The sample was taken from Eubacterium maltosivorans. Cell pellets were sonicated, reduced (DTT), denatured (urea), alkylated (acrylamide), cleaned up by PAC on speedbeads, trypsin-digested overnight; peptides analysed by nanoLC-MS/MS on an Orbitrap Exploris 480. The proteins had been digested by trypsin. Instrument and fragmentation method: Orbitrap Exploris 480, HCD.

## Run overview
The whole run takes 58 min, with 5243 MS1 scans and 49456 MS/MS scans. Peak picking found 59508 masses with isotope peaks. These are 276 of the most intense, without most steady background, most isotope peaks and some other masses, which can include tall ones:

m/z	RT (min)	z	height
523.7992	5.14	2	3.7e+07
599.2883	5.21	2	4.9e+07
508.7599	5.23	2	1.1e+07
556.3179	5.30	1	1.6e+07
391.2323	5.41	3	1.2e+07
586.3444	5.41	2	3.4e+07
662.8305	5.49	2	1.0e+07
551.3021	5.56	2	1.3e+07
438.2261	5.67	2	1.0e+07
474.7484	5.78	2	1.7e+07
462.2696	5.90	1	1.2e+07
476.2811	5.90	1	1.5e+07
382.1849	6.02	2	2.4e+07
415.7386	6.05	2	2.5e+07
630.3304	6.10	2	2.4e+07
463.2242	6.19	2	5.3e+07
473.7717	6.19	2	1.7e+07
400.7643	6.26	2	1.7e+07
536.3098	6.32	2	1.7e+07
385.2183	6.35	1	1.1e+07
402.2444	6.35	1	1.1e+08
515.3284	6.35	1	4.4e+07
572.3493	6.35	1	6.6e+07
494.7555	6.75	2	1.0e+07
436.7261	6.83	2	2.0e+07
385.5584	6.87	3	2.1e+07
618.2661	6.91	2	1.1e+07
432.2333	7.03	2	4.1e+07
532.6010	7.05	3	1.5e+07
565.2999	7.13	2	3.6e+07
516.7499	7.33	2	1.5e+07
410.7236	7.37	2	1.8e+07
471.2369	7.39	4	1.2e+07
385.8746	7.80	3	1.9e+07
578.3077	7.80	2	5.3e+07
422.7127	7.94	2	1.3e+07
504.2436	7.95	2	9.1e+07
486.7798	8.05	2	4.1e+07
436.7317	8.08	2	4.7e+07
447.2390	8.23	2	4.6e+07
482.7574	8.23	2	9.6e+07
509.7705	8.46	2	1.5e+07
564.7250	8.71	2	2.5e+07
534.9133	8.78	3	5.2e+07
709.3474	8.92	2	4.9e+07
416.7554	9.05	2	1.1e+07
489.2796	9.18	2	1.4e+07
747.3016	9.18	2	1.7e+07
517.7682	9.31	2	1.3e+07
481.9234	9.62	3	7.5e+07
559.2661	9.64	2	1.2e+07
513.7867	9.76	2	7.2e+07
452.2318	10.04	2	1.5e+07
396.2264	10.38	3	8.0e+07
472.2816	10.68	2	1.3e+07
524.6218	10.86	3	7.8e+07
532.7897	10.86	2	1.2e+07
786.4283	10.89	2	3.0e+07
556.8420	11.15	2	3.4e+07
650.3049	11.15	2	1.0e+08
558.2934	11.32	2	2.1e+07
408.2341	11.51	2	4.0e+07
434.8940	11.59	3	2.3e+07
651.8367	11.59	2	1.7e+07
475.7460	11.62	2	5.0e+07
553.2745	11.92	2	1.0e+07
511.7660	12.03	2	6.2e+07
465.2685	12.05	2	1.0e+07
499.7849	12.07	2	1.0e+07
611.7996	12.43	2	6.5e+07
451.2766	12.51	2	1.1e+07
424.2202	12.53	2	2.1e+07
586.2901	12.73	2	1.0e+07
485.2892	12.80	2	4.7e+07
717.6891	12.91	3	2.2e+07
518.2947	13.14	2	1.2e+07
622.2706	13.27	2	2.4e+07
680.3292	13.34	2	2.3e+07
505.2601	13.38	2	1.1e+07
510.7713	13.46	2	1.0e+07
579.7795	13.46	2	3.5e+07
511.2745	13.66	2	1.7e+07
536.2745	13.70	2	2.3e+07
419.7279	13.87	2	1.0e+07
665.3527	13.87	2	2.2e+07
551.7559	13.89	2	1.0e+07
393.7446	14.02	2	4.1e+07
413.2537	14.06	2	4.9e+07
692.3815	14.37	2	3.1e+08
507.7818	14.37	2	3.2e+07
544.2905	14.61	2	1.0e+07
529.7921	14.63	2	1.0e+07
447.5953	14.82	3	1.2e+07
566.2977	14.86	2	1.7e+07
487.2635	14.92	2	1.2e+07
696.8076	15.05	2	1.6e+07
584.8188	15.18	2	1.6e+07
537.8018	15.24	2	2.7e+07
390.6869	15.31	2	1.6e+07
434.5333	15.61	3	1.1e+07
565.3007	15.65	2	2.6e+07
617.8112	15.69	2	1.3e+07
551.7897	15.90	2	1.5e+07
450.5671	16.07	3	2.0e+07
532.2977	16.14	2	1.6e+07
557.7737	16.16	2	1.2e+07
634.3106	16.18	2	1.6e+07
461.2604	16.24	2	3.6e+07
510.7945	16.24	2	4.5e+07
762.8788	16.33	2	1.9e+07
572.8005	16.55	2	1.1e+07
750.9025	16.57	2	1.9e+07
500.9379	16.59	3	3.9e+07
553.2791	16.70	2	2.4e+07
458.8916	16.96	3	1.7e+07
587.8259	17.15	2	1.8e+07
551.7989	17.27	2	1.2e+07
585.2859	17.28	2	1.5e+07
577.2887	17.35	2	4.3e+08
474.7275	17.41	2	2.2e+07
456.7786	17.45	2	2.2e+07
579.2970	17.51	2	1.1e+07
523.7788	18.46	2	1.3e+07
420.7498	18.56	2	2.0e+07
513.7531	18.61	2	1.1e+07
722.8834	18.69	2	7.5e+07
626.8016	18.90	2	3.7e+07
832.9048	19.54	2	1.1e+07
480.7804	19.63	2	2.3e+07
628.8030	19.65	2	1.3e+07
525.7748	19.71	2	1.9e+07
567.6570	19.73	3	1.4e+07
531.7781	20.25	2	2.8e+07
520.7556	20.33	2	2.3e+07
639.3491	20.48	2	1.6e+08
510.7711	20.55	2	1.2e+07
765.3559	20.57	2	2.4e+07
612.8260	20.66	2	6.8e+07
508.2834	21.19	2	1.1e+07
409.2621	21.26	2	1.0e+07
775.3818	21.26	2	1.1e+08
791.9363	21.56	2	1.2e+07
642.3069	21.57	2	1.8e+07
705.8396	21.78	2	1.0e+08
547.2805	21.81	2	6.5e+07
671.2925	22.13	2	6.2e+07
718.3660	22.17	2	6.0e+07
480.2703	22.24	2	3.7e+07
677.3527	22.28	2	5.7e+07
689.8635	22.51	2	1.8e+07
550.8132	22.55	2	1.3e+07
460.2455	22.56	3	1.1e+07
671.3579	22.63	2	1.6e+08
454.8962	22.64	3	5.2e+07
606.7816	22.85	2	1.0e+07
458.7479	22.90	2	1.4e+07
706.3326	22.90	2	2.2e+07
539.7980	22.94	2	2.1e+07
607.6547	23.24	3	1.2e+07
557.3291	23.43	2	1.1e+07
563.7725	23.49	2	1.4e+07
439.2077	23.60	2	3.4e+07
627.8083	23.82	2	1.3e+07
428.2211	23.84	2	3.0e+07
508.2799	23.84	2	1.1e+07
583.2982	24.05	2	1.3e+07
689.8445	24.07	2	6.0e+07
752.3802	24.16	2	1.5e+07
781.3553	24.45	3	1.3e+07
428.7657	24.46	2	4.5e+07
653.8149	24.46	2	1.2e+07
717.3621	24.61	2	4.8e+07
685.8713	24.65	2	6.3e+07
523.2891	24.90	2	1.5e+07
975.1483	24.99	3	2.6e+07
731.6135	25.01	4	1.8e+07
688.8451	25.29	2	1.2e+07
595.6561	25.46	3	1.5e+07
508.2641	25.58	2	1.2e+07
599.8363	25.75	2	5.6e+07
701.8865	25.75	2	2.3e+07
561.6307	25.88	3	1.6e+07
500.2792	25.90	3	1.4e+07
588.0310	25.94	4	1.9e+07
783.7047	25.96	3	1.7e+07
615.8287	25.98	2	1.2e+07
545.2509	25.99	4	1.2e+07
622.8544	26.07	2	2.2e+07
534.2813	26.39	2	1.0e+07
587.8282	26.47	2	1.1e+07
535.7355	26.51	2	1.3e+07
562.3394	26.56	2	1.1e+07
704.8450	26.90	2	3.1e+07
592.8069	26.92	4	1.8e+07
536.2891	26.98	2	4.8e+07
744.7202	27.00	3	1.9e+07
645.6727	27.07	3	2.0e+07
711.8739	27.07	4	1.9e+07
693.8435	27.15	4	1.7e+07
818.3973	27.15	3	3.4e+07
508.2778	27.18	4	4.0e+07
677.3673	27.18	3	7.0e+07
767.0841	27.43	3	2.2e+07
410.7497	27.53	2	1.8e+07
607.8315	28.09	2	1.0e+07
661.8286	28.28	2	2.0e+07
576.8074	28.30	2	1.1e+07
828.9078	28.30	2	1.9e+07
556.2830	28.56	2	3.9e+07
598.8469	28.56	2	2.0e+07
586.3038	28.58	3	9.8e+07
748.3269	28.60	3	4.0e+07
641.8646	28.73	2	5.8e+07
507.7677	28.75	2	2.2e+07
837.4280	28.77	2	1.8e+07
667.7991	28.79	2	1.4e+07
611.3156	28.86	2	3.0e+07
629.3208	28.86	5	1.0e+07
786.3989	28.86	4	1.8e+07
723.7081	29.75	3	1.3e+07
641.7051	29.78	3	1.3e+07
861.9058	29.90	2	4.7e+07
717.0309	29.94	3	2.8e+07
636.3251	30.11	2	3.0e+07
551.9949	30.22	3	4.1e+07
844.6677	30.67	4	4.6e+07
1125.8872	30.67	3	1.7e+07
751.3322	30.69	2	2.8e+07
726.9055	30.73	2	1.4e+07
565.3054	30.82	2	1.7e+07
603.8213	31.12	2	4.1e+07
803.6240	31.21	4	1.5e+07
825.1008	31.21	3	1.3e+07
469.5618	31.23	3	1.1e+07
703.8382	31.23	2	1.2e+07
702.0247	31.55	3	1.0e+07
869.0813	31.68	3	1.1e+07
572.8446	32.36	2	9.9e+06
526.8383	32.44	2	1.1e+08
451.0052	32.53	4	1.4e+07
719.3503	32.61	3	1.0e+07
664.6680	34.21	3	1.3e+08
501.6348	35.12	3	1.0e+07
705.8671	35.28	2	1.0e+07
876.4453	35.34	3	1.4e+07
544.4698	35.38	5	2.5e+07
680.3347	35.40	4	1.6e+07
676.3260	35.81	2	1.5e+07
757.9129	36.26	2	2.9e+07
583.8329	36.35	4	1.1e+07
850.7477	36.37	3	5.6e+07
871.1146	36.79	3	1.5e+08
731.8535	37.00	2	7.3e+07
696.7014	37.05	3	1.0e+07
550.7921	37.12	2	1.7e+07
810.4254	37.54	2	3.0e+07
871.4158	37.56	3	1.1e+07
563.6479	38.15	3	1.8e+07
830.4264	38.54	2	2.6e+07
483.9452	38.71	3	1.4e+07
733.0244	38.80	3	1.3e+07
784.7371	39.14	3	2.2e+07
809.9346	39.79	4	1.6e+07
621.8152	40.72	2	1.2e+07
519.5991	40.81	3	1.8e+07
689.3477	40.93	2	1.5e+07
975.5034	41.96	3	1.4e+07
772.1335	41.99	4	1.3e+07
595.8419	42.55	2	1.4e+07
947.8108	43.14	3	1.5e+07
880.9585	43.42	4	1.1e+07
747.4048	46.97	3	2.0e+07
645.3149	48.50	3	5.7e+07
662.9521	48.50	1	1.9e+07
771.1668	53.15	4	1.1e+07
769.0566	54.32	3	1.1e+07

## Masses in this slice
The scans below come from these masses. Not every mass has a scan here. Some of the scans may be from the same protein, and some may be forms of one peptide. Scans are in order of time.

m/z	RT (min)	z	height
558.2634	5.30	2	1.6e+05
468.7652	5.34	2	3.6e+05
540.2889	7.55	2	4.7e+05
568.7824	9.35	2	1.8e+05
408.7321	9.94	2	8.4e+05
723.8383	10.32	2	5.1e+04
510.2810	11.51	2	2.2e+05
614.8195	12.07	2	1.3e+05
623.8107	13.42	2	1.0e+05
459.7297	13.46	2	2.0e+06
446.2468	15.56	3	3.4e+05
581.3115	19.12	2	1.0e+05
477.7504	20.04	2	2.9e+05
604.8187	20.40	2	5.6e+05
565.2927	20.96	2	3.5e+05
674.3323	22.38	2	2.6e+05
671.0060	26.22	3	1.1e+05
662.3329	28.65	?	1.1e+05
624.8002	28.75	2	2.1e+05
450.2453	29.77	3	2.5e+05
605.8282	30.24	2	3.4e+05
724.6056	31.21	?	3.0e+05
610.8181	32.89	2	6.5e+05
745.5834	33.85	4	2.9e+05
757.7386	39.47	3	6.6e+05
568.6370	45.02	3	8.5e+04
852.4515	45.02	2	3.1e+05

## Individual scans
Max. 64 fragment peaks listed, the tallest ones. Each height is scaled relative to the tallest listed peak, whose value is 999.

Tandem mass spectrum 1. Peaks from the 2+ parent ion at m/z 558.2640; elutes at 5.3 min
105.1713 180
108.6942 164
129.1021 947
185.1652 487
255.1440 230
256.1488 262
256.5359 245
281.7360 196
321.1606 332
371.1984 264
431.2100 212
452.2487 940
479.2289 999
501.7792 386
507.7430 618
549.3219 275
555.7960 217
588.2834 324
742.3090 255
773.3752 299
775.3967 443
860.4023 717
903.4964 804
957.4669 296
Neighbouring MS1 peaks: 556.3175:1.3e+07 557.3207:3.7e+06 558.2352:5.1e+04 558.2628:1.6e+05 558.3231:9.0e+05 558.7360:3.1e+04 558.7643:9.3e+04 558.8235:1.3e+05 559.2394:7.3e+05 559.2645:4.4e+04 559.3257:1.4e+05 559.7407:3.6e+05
Proposed peptide: TGPSGQHFER (almost certain, 99%)
What each peak is:
| m/z | ion |
|---|---|
| 479.2289 | y8²⁺ |
| 860.4023 | y7 |
| 507.7430 | y9²⁺ |
| 588.2834 | y4 |
| 773.3752 | y6 |
| 957.4669 | y8 |

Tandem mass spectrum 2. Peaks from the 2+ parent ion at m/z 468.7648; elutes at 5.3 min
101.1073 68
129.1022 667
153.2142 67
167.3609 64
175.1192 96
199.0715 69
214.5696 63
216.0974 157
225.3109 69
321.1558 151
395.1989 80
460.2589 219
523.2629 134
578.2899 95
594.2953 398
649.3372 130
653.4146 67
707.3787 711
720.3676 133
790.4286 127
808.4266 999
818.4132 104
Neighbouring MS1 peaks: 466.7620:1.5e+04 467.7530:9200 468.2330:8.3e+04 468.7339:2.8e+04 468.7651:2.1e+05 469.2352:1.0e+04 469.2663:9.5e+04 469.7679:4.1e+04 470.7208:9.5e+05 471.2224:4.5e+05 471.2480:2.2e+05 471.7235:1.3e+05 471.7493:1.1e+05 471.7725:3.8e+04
Proposed peptide: KTLAQGYR (almost certain, 99%)
What each peak is:
| m/z | ion |
|---|---|
| 808.4266 | y7 |
| 707.3787 | y6 |
| 594.2953 | y5 |
| 460.2589 | prec-NH3²⁺ |
| 321.1558 | y2-NH3 |
| 523.2629 | y4 |
| 790.4286 | y7-H2O |
| 175.1192 | y1 |
| 395.1989 | y3 |
| 101.1073 | a1 |

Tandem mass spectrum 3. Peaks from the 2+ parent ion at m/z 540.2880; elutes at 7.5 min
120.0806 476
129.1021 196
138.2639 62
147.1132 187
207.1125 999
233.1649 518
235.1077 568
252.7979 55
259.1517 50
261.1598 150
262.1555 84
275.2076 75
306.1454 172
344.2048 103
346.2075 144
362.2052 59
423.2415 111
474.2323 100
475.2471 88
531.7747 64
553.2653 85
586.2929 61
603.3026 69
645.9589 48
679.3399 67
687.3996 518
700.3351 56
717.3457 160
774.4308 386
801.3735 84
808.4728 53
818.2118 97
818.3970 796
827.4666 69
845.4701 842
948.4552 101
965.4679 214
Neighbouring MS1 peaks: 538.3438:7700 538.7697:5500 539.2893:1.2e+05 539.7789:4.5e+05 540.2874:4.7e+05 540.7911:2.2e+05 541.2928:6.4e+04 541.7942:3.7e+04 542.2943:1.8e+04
Proposed peptide: SFASPESVKK (almost certain, 98%)
What each peak is:
| m/z | ion |
|---|---|
| 207.1125 | a2 |
| 845.4701 | y8 |
| 235.1077 | b2 |
| 687.3996 | y6 |
| 120.0806 | imm(F) |
| 774.4308 | y7 |
| 129.1021 | y1-H2O |
| 147.1132 | y1 |
| 306.1454 | b3 |
| 423.2415 | y8²⁺ |
| 344.2048 | y6²⁺ |
| 275.2076 | y2 |
| 827.4666 | y8-H2O |
| 531.7747 | prec-NH3²⁺ |

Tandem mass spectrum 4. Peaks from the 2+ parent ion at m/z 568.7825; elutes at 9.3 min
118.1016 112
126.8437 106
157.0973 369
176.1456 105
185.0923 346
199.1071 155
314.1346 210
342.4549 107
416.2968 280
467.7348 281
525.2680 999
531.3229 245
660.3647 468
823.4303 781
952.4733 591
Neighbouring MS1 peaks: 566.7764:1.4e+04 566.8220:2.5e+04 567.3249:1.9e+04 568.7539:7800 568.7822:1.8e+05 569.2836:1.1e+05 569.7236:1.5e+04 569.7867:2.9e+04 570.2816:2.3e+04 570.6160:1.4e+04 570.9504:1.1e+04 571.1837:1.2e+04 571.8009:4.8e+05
Proposed peptide: SPEYEDLKR (almost certain, 99%)
What each peak is:
| m/z | ion |
|---|---|
| 525.2680 | y8²⁺ |
| 823.4303 | y6 |
| 952.4733 | y7 |
| 660.3647 | y5 |
| 157.0973 | a2 |
| 185.0923 | b2 |
| 467.7348 | y7-H2O²⁺ |
| 416.2968 | y3 |
| 531.3229 | y4 |
| 314.1346 | b3 |

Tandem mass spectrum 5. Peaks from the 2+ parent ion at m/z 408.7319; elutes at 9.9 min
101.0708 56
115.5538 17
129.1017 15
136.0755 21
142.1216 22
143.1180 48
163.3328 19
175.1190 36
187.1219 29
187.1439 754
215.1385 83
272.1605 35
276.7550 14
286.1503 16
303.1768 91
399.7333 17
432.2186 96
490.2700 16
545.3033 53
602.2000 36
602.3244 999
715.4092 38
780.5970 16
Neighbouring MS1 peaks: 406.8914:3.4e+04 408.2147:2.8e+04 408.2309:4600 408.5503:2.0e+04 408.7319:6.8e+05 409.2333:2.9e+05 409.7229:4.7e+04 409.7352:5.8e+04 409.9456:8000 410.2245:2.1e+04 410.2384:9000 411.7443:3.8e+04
Proposed peptide: TLGIEQR (almost certain, 99%)
What each peak is:
| m/z | ion |
|---|---|
| 602.3244 | y5 |
| 187.1439 | a2 |
| 432.2186 | y3 |
| 303.1768 | y2 |
| 215.1385 | b2 |
| 101.0708 | imm(Q) |
| 545.3033 | y4 |
| 715.4092 | y6 |
| 175.1190 | y1 |
| 272.1605 | b3 |
| 286.1503 | y2-NH3 |

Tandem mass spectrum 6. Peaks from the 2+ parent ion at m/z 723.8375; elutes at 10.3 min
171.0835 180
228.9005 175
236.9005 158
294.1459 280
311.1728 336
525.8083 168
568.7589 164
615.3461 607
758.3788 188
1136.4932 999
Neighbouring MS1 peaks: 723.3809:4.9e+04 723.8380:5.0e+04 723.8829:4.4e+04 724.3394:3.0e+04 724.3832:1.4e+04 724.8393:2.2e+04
Proposed peptide: NPVPMTREEMDK (about even, 60%); else anything else (about even, 40%)
What each peak is:
| m/z | ion |
|---|---|
| 1136.4932 | y9 |
| 311.1728 | b3 |
| 294.1459 | b3-NH3 |
| 568.7589 | y9²⁺ |

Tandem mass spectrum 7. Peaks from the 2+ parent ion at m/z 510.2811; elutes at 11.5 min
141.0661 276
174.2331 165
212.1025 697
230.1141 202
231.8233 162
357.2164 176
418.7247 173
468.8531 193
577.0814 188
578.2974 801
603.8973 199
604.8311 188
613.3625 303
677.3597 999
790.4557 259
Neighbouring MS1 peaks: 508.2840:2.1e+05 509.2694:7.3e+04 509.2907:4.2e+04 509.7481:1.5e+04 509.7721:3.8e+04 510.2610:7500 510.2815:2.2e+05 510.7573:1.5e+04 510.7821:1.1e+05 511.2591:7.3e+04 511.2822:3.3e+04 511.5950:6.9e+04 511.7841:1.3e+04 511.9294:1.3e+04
Proposed peptide: GTAIVGNM[+15.9949]LK (highly likely, 90%)
What each peak is:
| m/z | ion |
|---|---|
| 677.3597 | y6 |
| 578.2974 | y5 |
| 212.1025 | b3-H2O |
| 613.3625 | y6-CH4SO |
| 141.0661 | b2-H2O |
| 790.4557 | y7 |
| 230.1141 | b3 |

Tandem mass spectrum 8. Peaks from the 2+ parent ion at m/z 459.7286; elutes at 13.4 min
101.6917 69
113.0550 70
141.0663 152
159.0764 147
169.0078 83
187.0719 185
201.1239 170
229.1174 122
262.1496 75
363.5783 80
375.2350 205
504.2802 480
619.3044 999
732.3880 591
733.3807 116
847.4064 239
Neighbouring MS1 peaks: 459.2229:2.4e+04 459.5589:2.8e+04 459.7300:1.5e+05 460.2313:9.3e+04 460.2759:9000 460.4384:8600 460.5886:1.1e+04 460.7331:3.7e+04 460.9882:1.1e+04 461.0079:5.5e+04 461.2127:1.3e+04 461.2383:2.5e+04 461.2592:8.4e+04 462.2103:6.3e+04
Proposed peptide: ADLDELSR (almost certain, 99%)
What each peak is:
| m/z | ion |
|---|---|
| 619.3044 | y5 |
| 732.3880 | y6 |
| 504.2802 | y4 |
| 847.4064 | y7 |
| 375.2350 | y3 |
| 187.0719 | b2 |
| 201.1239 | int(LS) |
| 159.0764 | a2 |
| 229.1174 | int(DL) |
| 262.1496 | y2 |

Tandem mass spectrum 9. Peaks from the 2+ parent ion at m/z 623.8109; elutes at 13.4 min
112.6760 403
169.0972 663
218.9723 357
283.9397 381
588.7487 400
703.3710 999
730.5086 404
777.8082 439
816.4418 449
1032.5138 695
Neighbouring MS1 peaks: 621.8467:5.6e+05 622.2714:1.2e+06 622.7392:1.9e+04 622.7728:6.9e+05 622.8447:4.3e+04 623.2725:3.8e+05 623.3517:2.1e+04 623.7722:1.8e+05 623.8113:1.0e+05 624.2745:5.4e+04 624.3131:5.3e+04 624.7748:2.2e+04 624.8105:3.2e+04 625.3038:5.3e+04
Proposed peptide: VDSEIVENDVK (highly likely, 90%)
What each peak is:
| m/z | ion |
|---|---|
| 703.3710 | y6 |
| 1032.5138 | y9 |
| 816.4418 | y7 |

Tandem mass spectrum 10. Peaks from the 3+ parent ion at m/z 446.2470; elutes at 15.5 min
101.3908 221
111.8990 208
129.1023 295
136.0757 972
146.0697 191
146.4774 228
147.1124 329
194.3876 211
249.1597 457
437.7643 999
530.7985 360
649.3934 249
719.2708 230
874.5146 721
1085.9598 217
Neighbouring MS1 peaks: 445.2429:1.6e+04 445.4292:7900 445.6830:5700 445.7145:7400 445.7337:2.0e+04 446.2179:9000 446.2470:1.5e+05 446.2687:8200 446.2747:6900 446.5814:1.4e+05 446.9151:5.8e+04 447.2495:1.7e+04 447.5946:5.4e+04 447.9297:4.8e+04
Proposed peptide: LYGEPQQVFKK (highly likely, 90%)
What each peak is:
| m/z | ion |
|---|---|
| 437.7643 | y7²⁺ |
| 136.0757 | imm(Y) |
| 874.5146 | y7 |
| 249.1597 | a2 |
| 530.7985 | y9²⁺ |
| 147.1124 | y1 |
| 129.1023 | y1-H2O |
| 649.3934 | y5 |

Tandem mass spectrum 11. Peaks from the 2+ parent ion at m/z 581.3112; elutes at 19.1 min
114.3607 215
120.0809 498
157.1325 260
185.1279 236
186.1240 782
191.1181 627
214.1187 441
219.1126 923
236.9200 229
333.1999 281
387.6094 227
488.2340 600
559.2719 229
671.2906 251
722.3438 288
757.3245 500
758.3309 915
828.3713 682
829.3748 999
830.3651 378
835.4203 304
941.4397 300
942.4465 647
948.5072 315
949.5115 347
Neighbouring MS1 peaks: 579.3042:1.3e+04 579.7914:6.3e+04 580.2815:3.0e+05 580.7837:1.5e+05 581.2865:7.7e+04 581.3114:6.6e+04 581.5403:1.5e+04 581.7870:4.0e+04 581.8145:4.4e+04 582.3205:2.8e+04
Proposed peptide: NVILYAPEDK (almost certain, 99%)
What each peak is:
| m/z | ion |
|---|---|
| 186.1240 | a2 |
| 488.2340 | y4 |
| 214.1187 | b2 |
| 949.5115 | y8 13C |
| 948.5072 | y8 |
| 835.4203 | y7 |
| 722.3438 | y6 |
| 559.2719 | y5 |

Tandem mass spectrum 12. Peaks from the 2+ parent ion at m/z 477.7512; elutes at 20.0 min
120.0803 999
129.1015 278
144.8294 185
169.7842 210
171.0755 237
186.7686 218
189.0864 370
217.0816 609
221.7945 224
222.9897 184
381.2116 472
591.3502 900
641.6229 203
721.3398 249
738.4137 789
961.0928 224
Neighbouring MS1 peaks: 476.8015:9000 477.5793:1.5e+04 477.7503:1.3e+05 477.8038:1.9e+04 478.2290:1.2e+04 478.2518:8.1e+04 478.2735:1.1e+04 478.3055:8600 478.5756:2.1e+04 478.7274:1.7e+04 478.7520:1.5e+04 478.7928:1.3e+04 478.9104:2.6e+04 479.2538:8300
Proposed peptide: TDFPIYAK (highly likely, 90%)
What each peak is:
| m/z | ion |
|---|---|
| 120.0803 | imm(F) |
| 591.3502 | y5 |
| 738.4137 | y6 |
| 217.0816 | b2 |
| 381.2116 | y3 |
| 189.0864 | a2 |
| 129.1015 | y1-H2O |

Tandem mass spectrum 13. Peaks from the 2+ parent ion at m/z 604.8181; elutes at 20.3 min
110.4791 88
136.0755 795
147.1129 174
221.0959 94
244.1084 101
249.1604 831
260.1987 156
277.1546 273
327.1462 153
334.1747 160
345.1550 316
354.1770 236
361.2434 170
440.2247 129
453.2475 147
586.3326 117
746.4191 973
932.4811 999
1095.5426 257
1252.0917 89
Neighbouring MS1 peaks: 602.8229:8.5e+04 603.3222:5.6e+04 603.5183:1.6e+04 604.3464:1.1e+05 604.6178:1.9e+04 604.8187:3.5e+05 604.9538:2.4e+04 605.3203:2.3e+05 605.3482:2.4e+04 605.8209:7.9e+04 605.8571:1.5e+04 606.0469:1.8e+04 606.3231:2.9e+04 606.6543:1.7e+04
Proposed peptide: LYGEPQQVFK (almost certain, 99%)
What each peak is:
| m/z | ion |
|---|---|
| 932.4811 | y8 |
| 746.4191 | y6 |
| 249.1604 | a2 |
| 136.0755 | imm(Y) |
| 277.1546 | b2 |
| 1095.5426 | y9 |
| 354.1770 | int(PQQ) |
| 147.1129 | y1 |
| 334.1747 | b3 |
| 453.2475 | int(PQQV) |

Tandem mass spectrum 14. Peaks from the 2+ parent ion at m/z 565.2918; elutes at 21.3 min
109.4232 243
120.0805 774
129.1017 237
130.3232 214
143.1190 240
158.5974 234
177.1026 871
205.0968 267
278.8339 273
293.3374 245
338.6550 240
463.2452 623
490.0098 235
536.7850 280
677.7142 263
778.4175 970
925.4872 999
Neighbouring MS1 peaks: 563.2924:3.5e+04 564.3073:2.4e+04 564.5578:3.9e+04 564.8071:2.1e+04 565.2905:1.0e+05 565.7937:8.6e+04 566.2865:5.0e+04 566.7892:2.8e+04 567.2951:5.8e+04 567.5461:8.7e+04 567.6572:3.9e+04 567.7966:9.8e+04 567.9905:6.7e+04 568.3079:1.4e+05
Proposed peptide: GFFGSRPFSK (highly likely, 90%)
What each peak is:
| m/z | ion |
|---|---|
| 925.4872 | y8 |
| 778.4175 | y7 |
| 177.1026 | a2 |
| 120.0805 | imm(F) |
| 463.2452 | y8²⁺ |
| 536.7850 | y9²⁺ |
| 205.0968 | b2 |
| 129.1017 | y1-H2O |

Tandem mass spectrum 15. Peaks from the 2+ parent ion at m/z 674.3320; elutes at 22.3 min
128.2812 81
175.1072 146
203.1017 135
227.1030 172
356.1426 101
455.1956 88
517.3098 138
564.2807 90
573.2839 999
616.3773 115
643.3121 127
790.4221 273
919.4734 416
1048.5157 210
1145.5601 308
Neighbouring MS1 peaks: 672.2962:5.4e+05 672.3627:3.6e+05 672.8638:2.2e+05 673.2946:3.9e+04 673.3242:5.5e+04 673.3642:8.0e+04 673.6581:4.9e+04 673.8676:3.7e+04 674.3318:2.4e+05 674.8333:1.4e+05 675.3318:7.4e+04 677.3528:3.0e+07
Proposed peptide: TTPEEC[+71.0371]VAALSR (highly likely, 90%)
What each peak is:
| m/z | ion |
|---|---|
| 573.2839 | y10²⁺ |
| 919.4734 | y8 |
| 1145.5601 | y10 |
| 790.4221 | y7 |
| 1048.5157 | y9 |
| 227.1030 | int(PE) |
| 175.1072 | a2 |
| 517.3098 | y5 |
| 203.1017 | b2 |
| 616.3773 | y6 |
| 356.1426 | int(PEE) |
| 564.2807 | y10-H2O²⁺ |

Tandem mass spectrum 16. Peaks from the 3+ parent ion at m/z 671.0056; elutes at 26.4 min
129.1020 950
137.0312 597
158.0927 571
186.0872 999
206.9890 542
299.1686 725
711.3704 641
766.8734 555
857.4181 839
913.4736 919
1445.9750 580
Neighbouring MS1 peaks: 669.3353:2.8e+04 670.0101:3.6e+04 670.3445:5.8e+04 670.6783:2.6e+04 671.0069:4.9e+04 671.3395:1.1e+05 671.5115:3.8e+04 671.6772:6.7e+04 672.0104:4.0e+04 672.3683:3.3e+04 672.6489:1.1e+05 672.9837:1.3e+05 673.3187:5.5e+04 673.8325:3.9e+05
Proposed peptide: NALYQDAHYYLIRDQK (about even, 60%); else anything else (about even, 40%)
What each peak is:
| m/z | ion |
|---|---|
| 186.0872 | b2 |
| 129.1020 | y1-H2O |
| 913.4736 | y14²⁺ |
| 299.1686 | b3 |
| 711.3704 | y11²⁺ |
| 158.0927 | a2 |
| 766.8734 | y12-NH3²⁺ |

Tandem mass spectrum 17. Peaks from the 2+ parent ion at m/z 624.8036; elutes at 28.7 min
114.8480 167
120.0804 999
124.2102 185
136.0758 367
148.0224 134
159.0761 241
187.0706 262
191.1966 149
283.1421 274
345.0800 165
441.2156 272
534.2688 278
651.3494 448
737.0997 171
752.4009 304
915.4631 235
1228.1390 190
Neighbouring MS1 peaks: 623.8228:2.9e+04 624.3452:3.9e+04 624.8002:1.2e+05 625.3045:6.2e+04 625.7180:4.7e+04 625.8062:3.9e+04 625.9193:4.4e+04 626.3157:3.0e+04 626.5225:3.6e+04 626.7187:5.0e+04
Proposed peptide: DAFYTPIYMK (almost certain, 99%)
What each peak is:
| m/z | ion |
|---|---|
| 120.0804 | imm(F) |
| 651.3494 | y5 |
| 136.0758 | imm(Y) |
| 752.4009 | y6 |
| 441.2156 | y3 |
| 187.0706 | b2 |
| 159.0761 | a2 |
| 915.4631 | y7 |

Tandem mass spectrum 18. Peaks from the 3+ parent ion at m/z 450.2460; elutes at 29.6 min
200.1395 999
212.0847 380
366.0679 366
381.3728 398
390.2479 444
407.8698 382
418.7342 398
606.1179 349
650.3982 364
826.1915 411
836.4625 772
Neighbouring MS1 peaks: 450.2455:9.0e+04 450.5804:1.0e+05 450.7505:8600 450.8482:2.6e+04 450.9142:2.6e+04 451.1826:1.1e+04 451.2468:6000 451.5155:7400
Proposed peptide: NIGDIGEFLSRK (highly likely, 90%)
What each peak is:
| m/z | ion |
|---|---|
| 200.1395 | a2 |
| 836.4625 | y7 |
| 390.2479 | y3 |
| 418.7342 | y7²⁺ |
| 650.3982 | y5 |

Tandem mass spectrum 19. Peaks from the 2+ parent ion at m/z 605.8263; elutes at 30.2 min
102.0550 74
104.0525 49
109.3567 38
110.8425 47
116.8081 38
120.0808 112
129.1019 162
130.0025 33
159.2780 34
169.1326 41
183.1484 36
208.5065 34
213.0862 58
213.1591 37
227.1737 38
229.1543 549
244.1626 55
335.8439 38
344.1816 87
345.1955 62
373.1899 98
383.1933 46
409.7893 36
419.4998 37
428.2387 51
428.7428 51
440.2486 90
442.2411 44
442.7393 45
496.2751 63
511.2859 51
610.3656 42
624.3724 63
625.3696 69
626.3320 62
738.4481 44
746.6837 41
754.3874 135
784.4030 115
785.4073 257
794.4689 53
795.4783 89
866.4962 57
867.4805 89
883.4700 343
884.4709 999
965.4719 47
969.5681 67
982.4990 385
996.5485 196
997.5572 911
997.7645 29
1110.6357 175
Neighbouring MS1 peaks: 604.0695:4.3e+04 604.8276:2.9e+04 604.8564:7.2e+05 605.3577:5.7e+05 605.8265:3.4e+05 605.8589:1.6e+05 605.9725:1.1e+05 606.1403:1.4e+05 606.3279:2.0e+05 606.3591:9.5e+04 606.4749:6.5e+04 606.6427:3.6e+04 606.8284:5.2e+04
Proposed peptide: KPVDWQIDPL (almost certain, 99%)
What each peak is:
| m/z | ion |
|---|---|
| 229.1543 | y2 |
| 982.4990 | b8 |
| 754.3874 | b6 |
| 440.2486 | b4 |
| 344.1816 | y3 |
| 626.3320 | b5 |
| 965.4719 | b8-NH3 |

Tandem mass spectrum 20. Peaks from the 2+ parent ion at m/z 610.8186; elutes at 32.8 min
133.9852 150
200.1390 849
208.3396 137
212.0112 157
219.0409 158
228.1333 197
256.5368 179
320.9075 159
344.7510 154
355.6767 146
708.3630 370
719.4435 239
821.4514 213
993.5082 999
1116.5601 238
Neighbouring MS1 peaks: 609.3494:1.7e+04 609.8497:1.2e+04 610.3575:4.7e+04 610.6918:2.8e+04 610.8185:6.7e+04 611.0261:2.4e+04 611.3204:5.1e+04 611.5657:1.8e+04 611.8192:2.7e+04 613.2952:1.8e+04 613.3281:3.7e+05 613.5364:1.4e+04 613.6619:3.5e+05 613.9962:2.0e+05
Proposed peptide: NIGDIGEFLSR (highly likely, 90%)
What each peak is:
| m/z | ion |
|---|---|
| 993.5082 | y9 |
| 200.1390 | a2 |
| 708.3630 | y6 |
| 821.4514 | y7 |
| 228.1333 | b2 |

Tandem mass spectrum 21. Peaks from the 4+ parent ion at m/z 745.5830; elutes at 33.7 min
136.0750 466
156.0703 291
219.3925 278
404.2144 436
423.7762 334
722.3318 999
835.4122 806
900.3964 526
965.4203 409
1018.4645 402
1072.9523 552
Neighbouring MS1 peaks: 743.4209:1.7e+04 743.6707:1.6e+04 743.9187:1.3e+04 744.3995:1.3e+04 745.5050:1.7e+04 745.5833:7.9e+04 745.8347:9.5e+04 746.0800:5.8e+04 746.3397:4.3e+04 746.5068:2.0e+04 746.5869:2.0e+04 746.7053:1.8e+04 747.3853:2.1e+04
Proposed peptide: TFREMGISEEDFNSHYESLLDNSMK (about even, 60%); else anything else (about even, 40%)
What each peak is:
| m/z | ion |
|---|---|
| 722.3318 | b6 |
| 835.4122 | b7 |
| 1072.9523 | y18²⁺ |
| 900.3964 | y15²⁺ |
| 136.0750 | imm(Y) |

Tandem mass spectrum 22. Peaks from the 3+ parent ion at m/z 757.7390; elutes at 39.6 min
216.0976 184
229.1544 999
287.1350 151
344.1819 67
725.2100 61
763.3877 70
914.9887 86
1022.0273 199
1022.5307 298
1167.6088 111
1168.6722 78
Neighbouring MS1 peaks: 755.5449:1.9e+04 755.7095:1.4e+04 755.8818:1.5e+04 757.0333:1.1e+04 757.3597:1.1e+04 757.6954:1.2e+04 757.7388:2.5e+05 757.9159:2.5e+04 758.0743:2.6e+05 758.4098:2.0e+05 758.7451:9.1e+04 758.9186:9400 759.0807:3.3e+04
Proposed peptide: TNAFLESIGKKPVDWQIDPL (about even, 60%); else anything else (about even, 40%)
What each peak is:
| m/z | ion |
|---|---|
| 229.1544 | y2 |
| 1022.5307 | b18²⁺ 13C |
| 1022.0273 | b18²⁺ |
| 216.0976 | b2 |
| 287.1350 | b3 |
| 344.1819 | y3 |

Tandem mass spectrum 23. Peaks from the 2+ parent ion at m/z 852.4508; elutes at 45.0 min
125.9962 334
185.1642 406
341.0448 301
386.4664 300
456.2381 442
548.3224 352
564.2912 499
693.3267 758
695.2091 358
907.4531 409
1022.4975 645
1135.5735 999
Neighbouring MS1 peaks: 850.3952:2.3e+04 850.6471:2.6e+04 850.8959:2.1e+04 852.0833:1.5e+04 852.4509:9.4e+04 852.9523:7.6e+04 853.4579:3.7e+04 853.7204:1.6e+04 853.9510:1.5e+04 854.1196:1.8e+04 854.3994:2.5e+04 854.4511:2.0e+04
Proposed peptide: VIGADIIDTIEGFNAR (highly likely, 90%)
What each peak is:
| m/z | ion |
|---|---|
| 1135.5735 | y10 |
| 693.3267 | y6 |
| 1022.4975 | y9 |
| 564.2912 | y5 |
| 456.2381 | b5 |
| 907.4531 | y8 |
| 185.1642 | a2 |

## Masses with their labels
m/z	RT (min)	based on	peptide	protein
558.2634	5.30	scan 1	TGPSGQHFER	Trimethylamine methyltransferase (A0A4P9C6L3)
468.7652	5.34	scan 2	KTLAQGYR	leuB
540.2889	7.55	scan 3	SFASPESVKK	hisZ
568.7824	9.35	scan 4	SPEYEDLKR	larC
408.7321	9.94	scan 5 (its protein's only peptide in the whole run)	TLGIEQR	GTP cyclohydrolase 1 type 2 homolog (A0A4P9C4P2) (rests on one peptide)
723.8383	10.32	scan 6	NPVPMTREEMDK (uncertain)	Alcohol dehydrogenase (A0A4P9CBM2), if the peptide is right
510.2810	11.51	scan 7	GTAIVGNM[+15.9949]LK	DegV family protein (A0A4P9CC38)
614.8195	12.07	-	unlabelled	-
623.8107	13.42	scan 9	VDSEIVENDVK	ygfK
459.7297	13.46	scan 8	ADLDELSR	Alcohol dehydrogenase (A0A4P9CBM2)
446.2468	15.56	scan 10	LYGEPQQVFKK	hisZ
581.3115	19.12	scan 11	NVILYAPEDK	hisZ
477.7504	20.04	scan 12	TDFPIYAK	larC
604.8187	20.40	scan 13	LYGEPQQVFK	hisZ
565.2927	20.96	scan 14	GFFGSRPFSK	ung
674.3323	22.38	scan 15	TTPEEC[+71.0371]VAALSR	hisZ
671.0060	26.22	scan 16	NALYQDAHYYLIRDQK (uncertain)	hisZ, if the peptide is right
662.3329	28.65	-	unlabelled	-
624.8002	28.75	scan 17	DAFYTPIYMK	larC
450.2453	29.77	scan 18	NIGDIGEFLSRK	hisZ
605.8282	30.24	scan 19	KPVDWQIDPL	ung
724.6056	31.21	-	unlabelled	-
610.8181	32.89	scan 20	NIGDIGEFLSR	hisZ
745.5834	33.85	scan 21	TFREMGISEEDFNSHYESLLDNSMK (uncertain)	Alcohol dehydrogenase (A0A4P9CBM2), if the peptide is right
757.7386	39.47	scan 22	TNAFLESIGKKPVDWQIDPL (uncertain)	ung, if the peptide is right
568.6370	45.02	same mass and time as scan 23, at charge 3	VIGADIIDTIEGFNAR	Alcohol dehydrogenase (A0A4P9CBM2)
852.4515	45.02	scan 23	VIGADIIDTIEGFNAR	Alcohol dehydrogenase (A0A4P9CBM2)

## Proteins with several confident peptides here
- Scans 3, 10, 11, 13, 15, 18 and 20: 7 peptides of ATP phosphoribosyltransferase regulatory subunit (hisZ, A0A4V1GM46). These scans cover residues 109-118, 190-201, 217-227, 336-345 and 369-380 of its 417 residues. Scan 16 may belong here too.
- Scans 4, 12 and 17: 3 peptides of Pyridinium-3,5-bisthiocarboxylic acid mononucleotide nickel insertion protein (larC, A0A4P9CAC3). These scans cover residues 178-185, 276-285 and 356-364 of its 384 residues.
- Scans 8 and 23: 2 peptides of Alcohol dehydrogenase (CPZ25_017555, A0A4P9CBM2). These scans cover residues 297-320 of its 379 residues. Scans 6 and 21 may belong here too.
- Scans 14 and 19: 2 peptides of Uracil-DNA glycosylase (ung, A0A4V1GM20). These scans cover residues 196-205 and 216-225 of its 225 residues. Scan 22 may belong here too.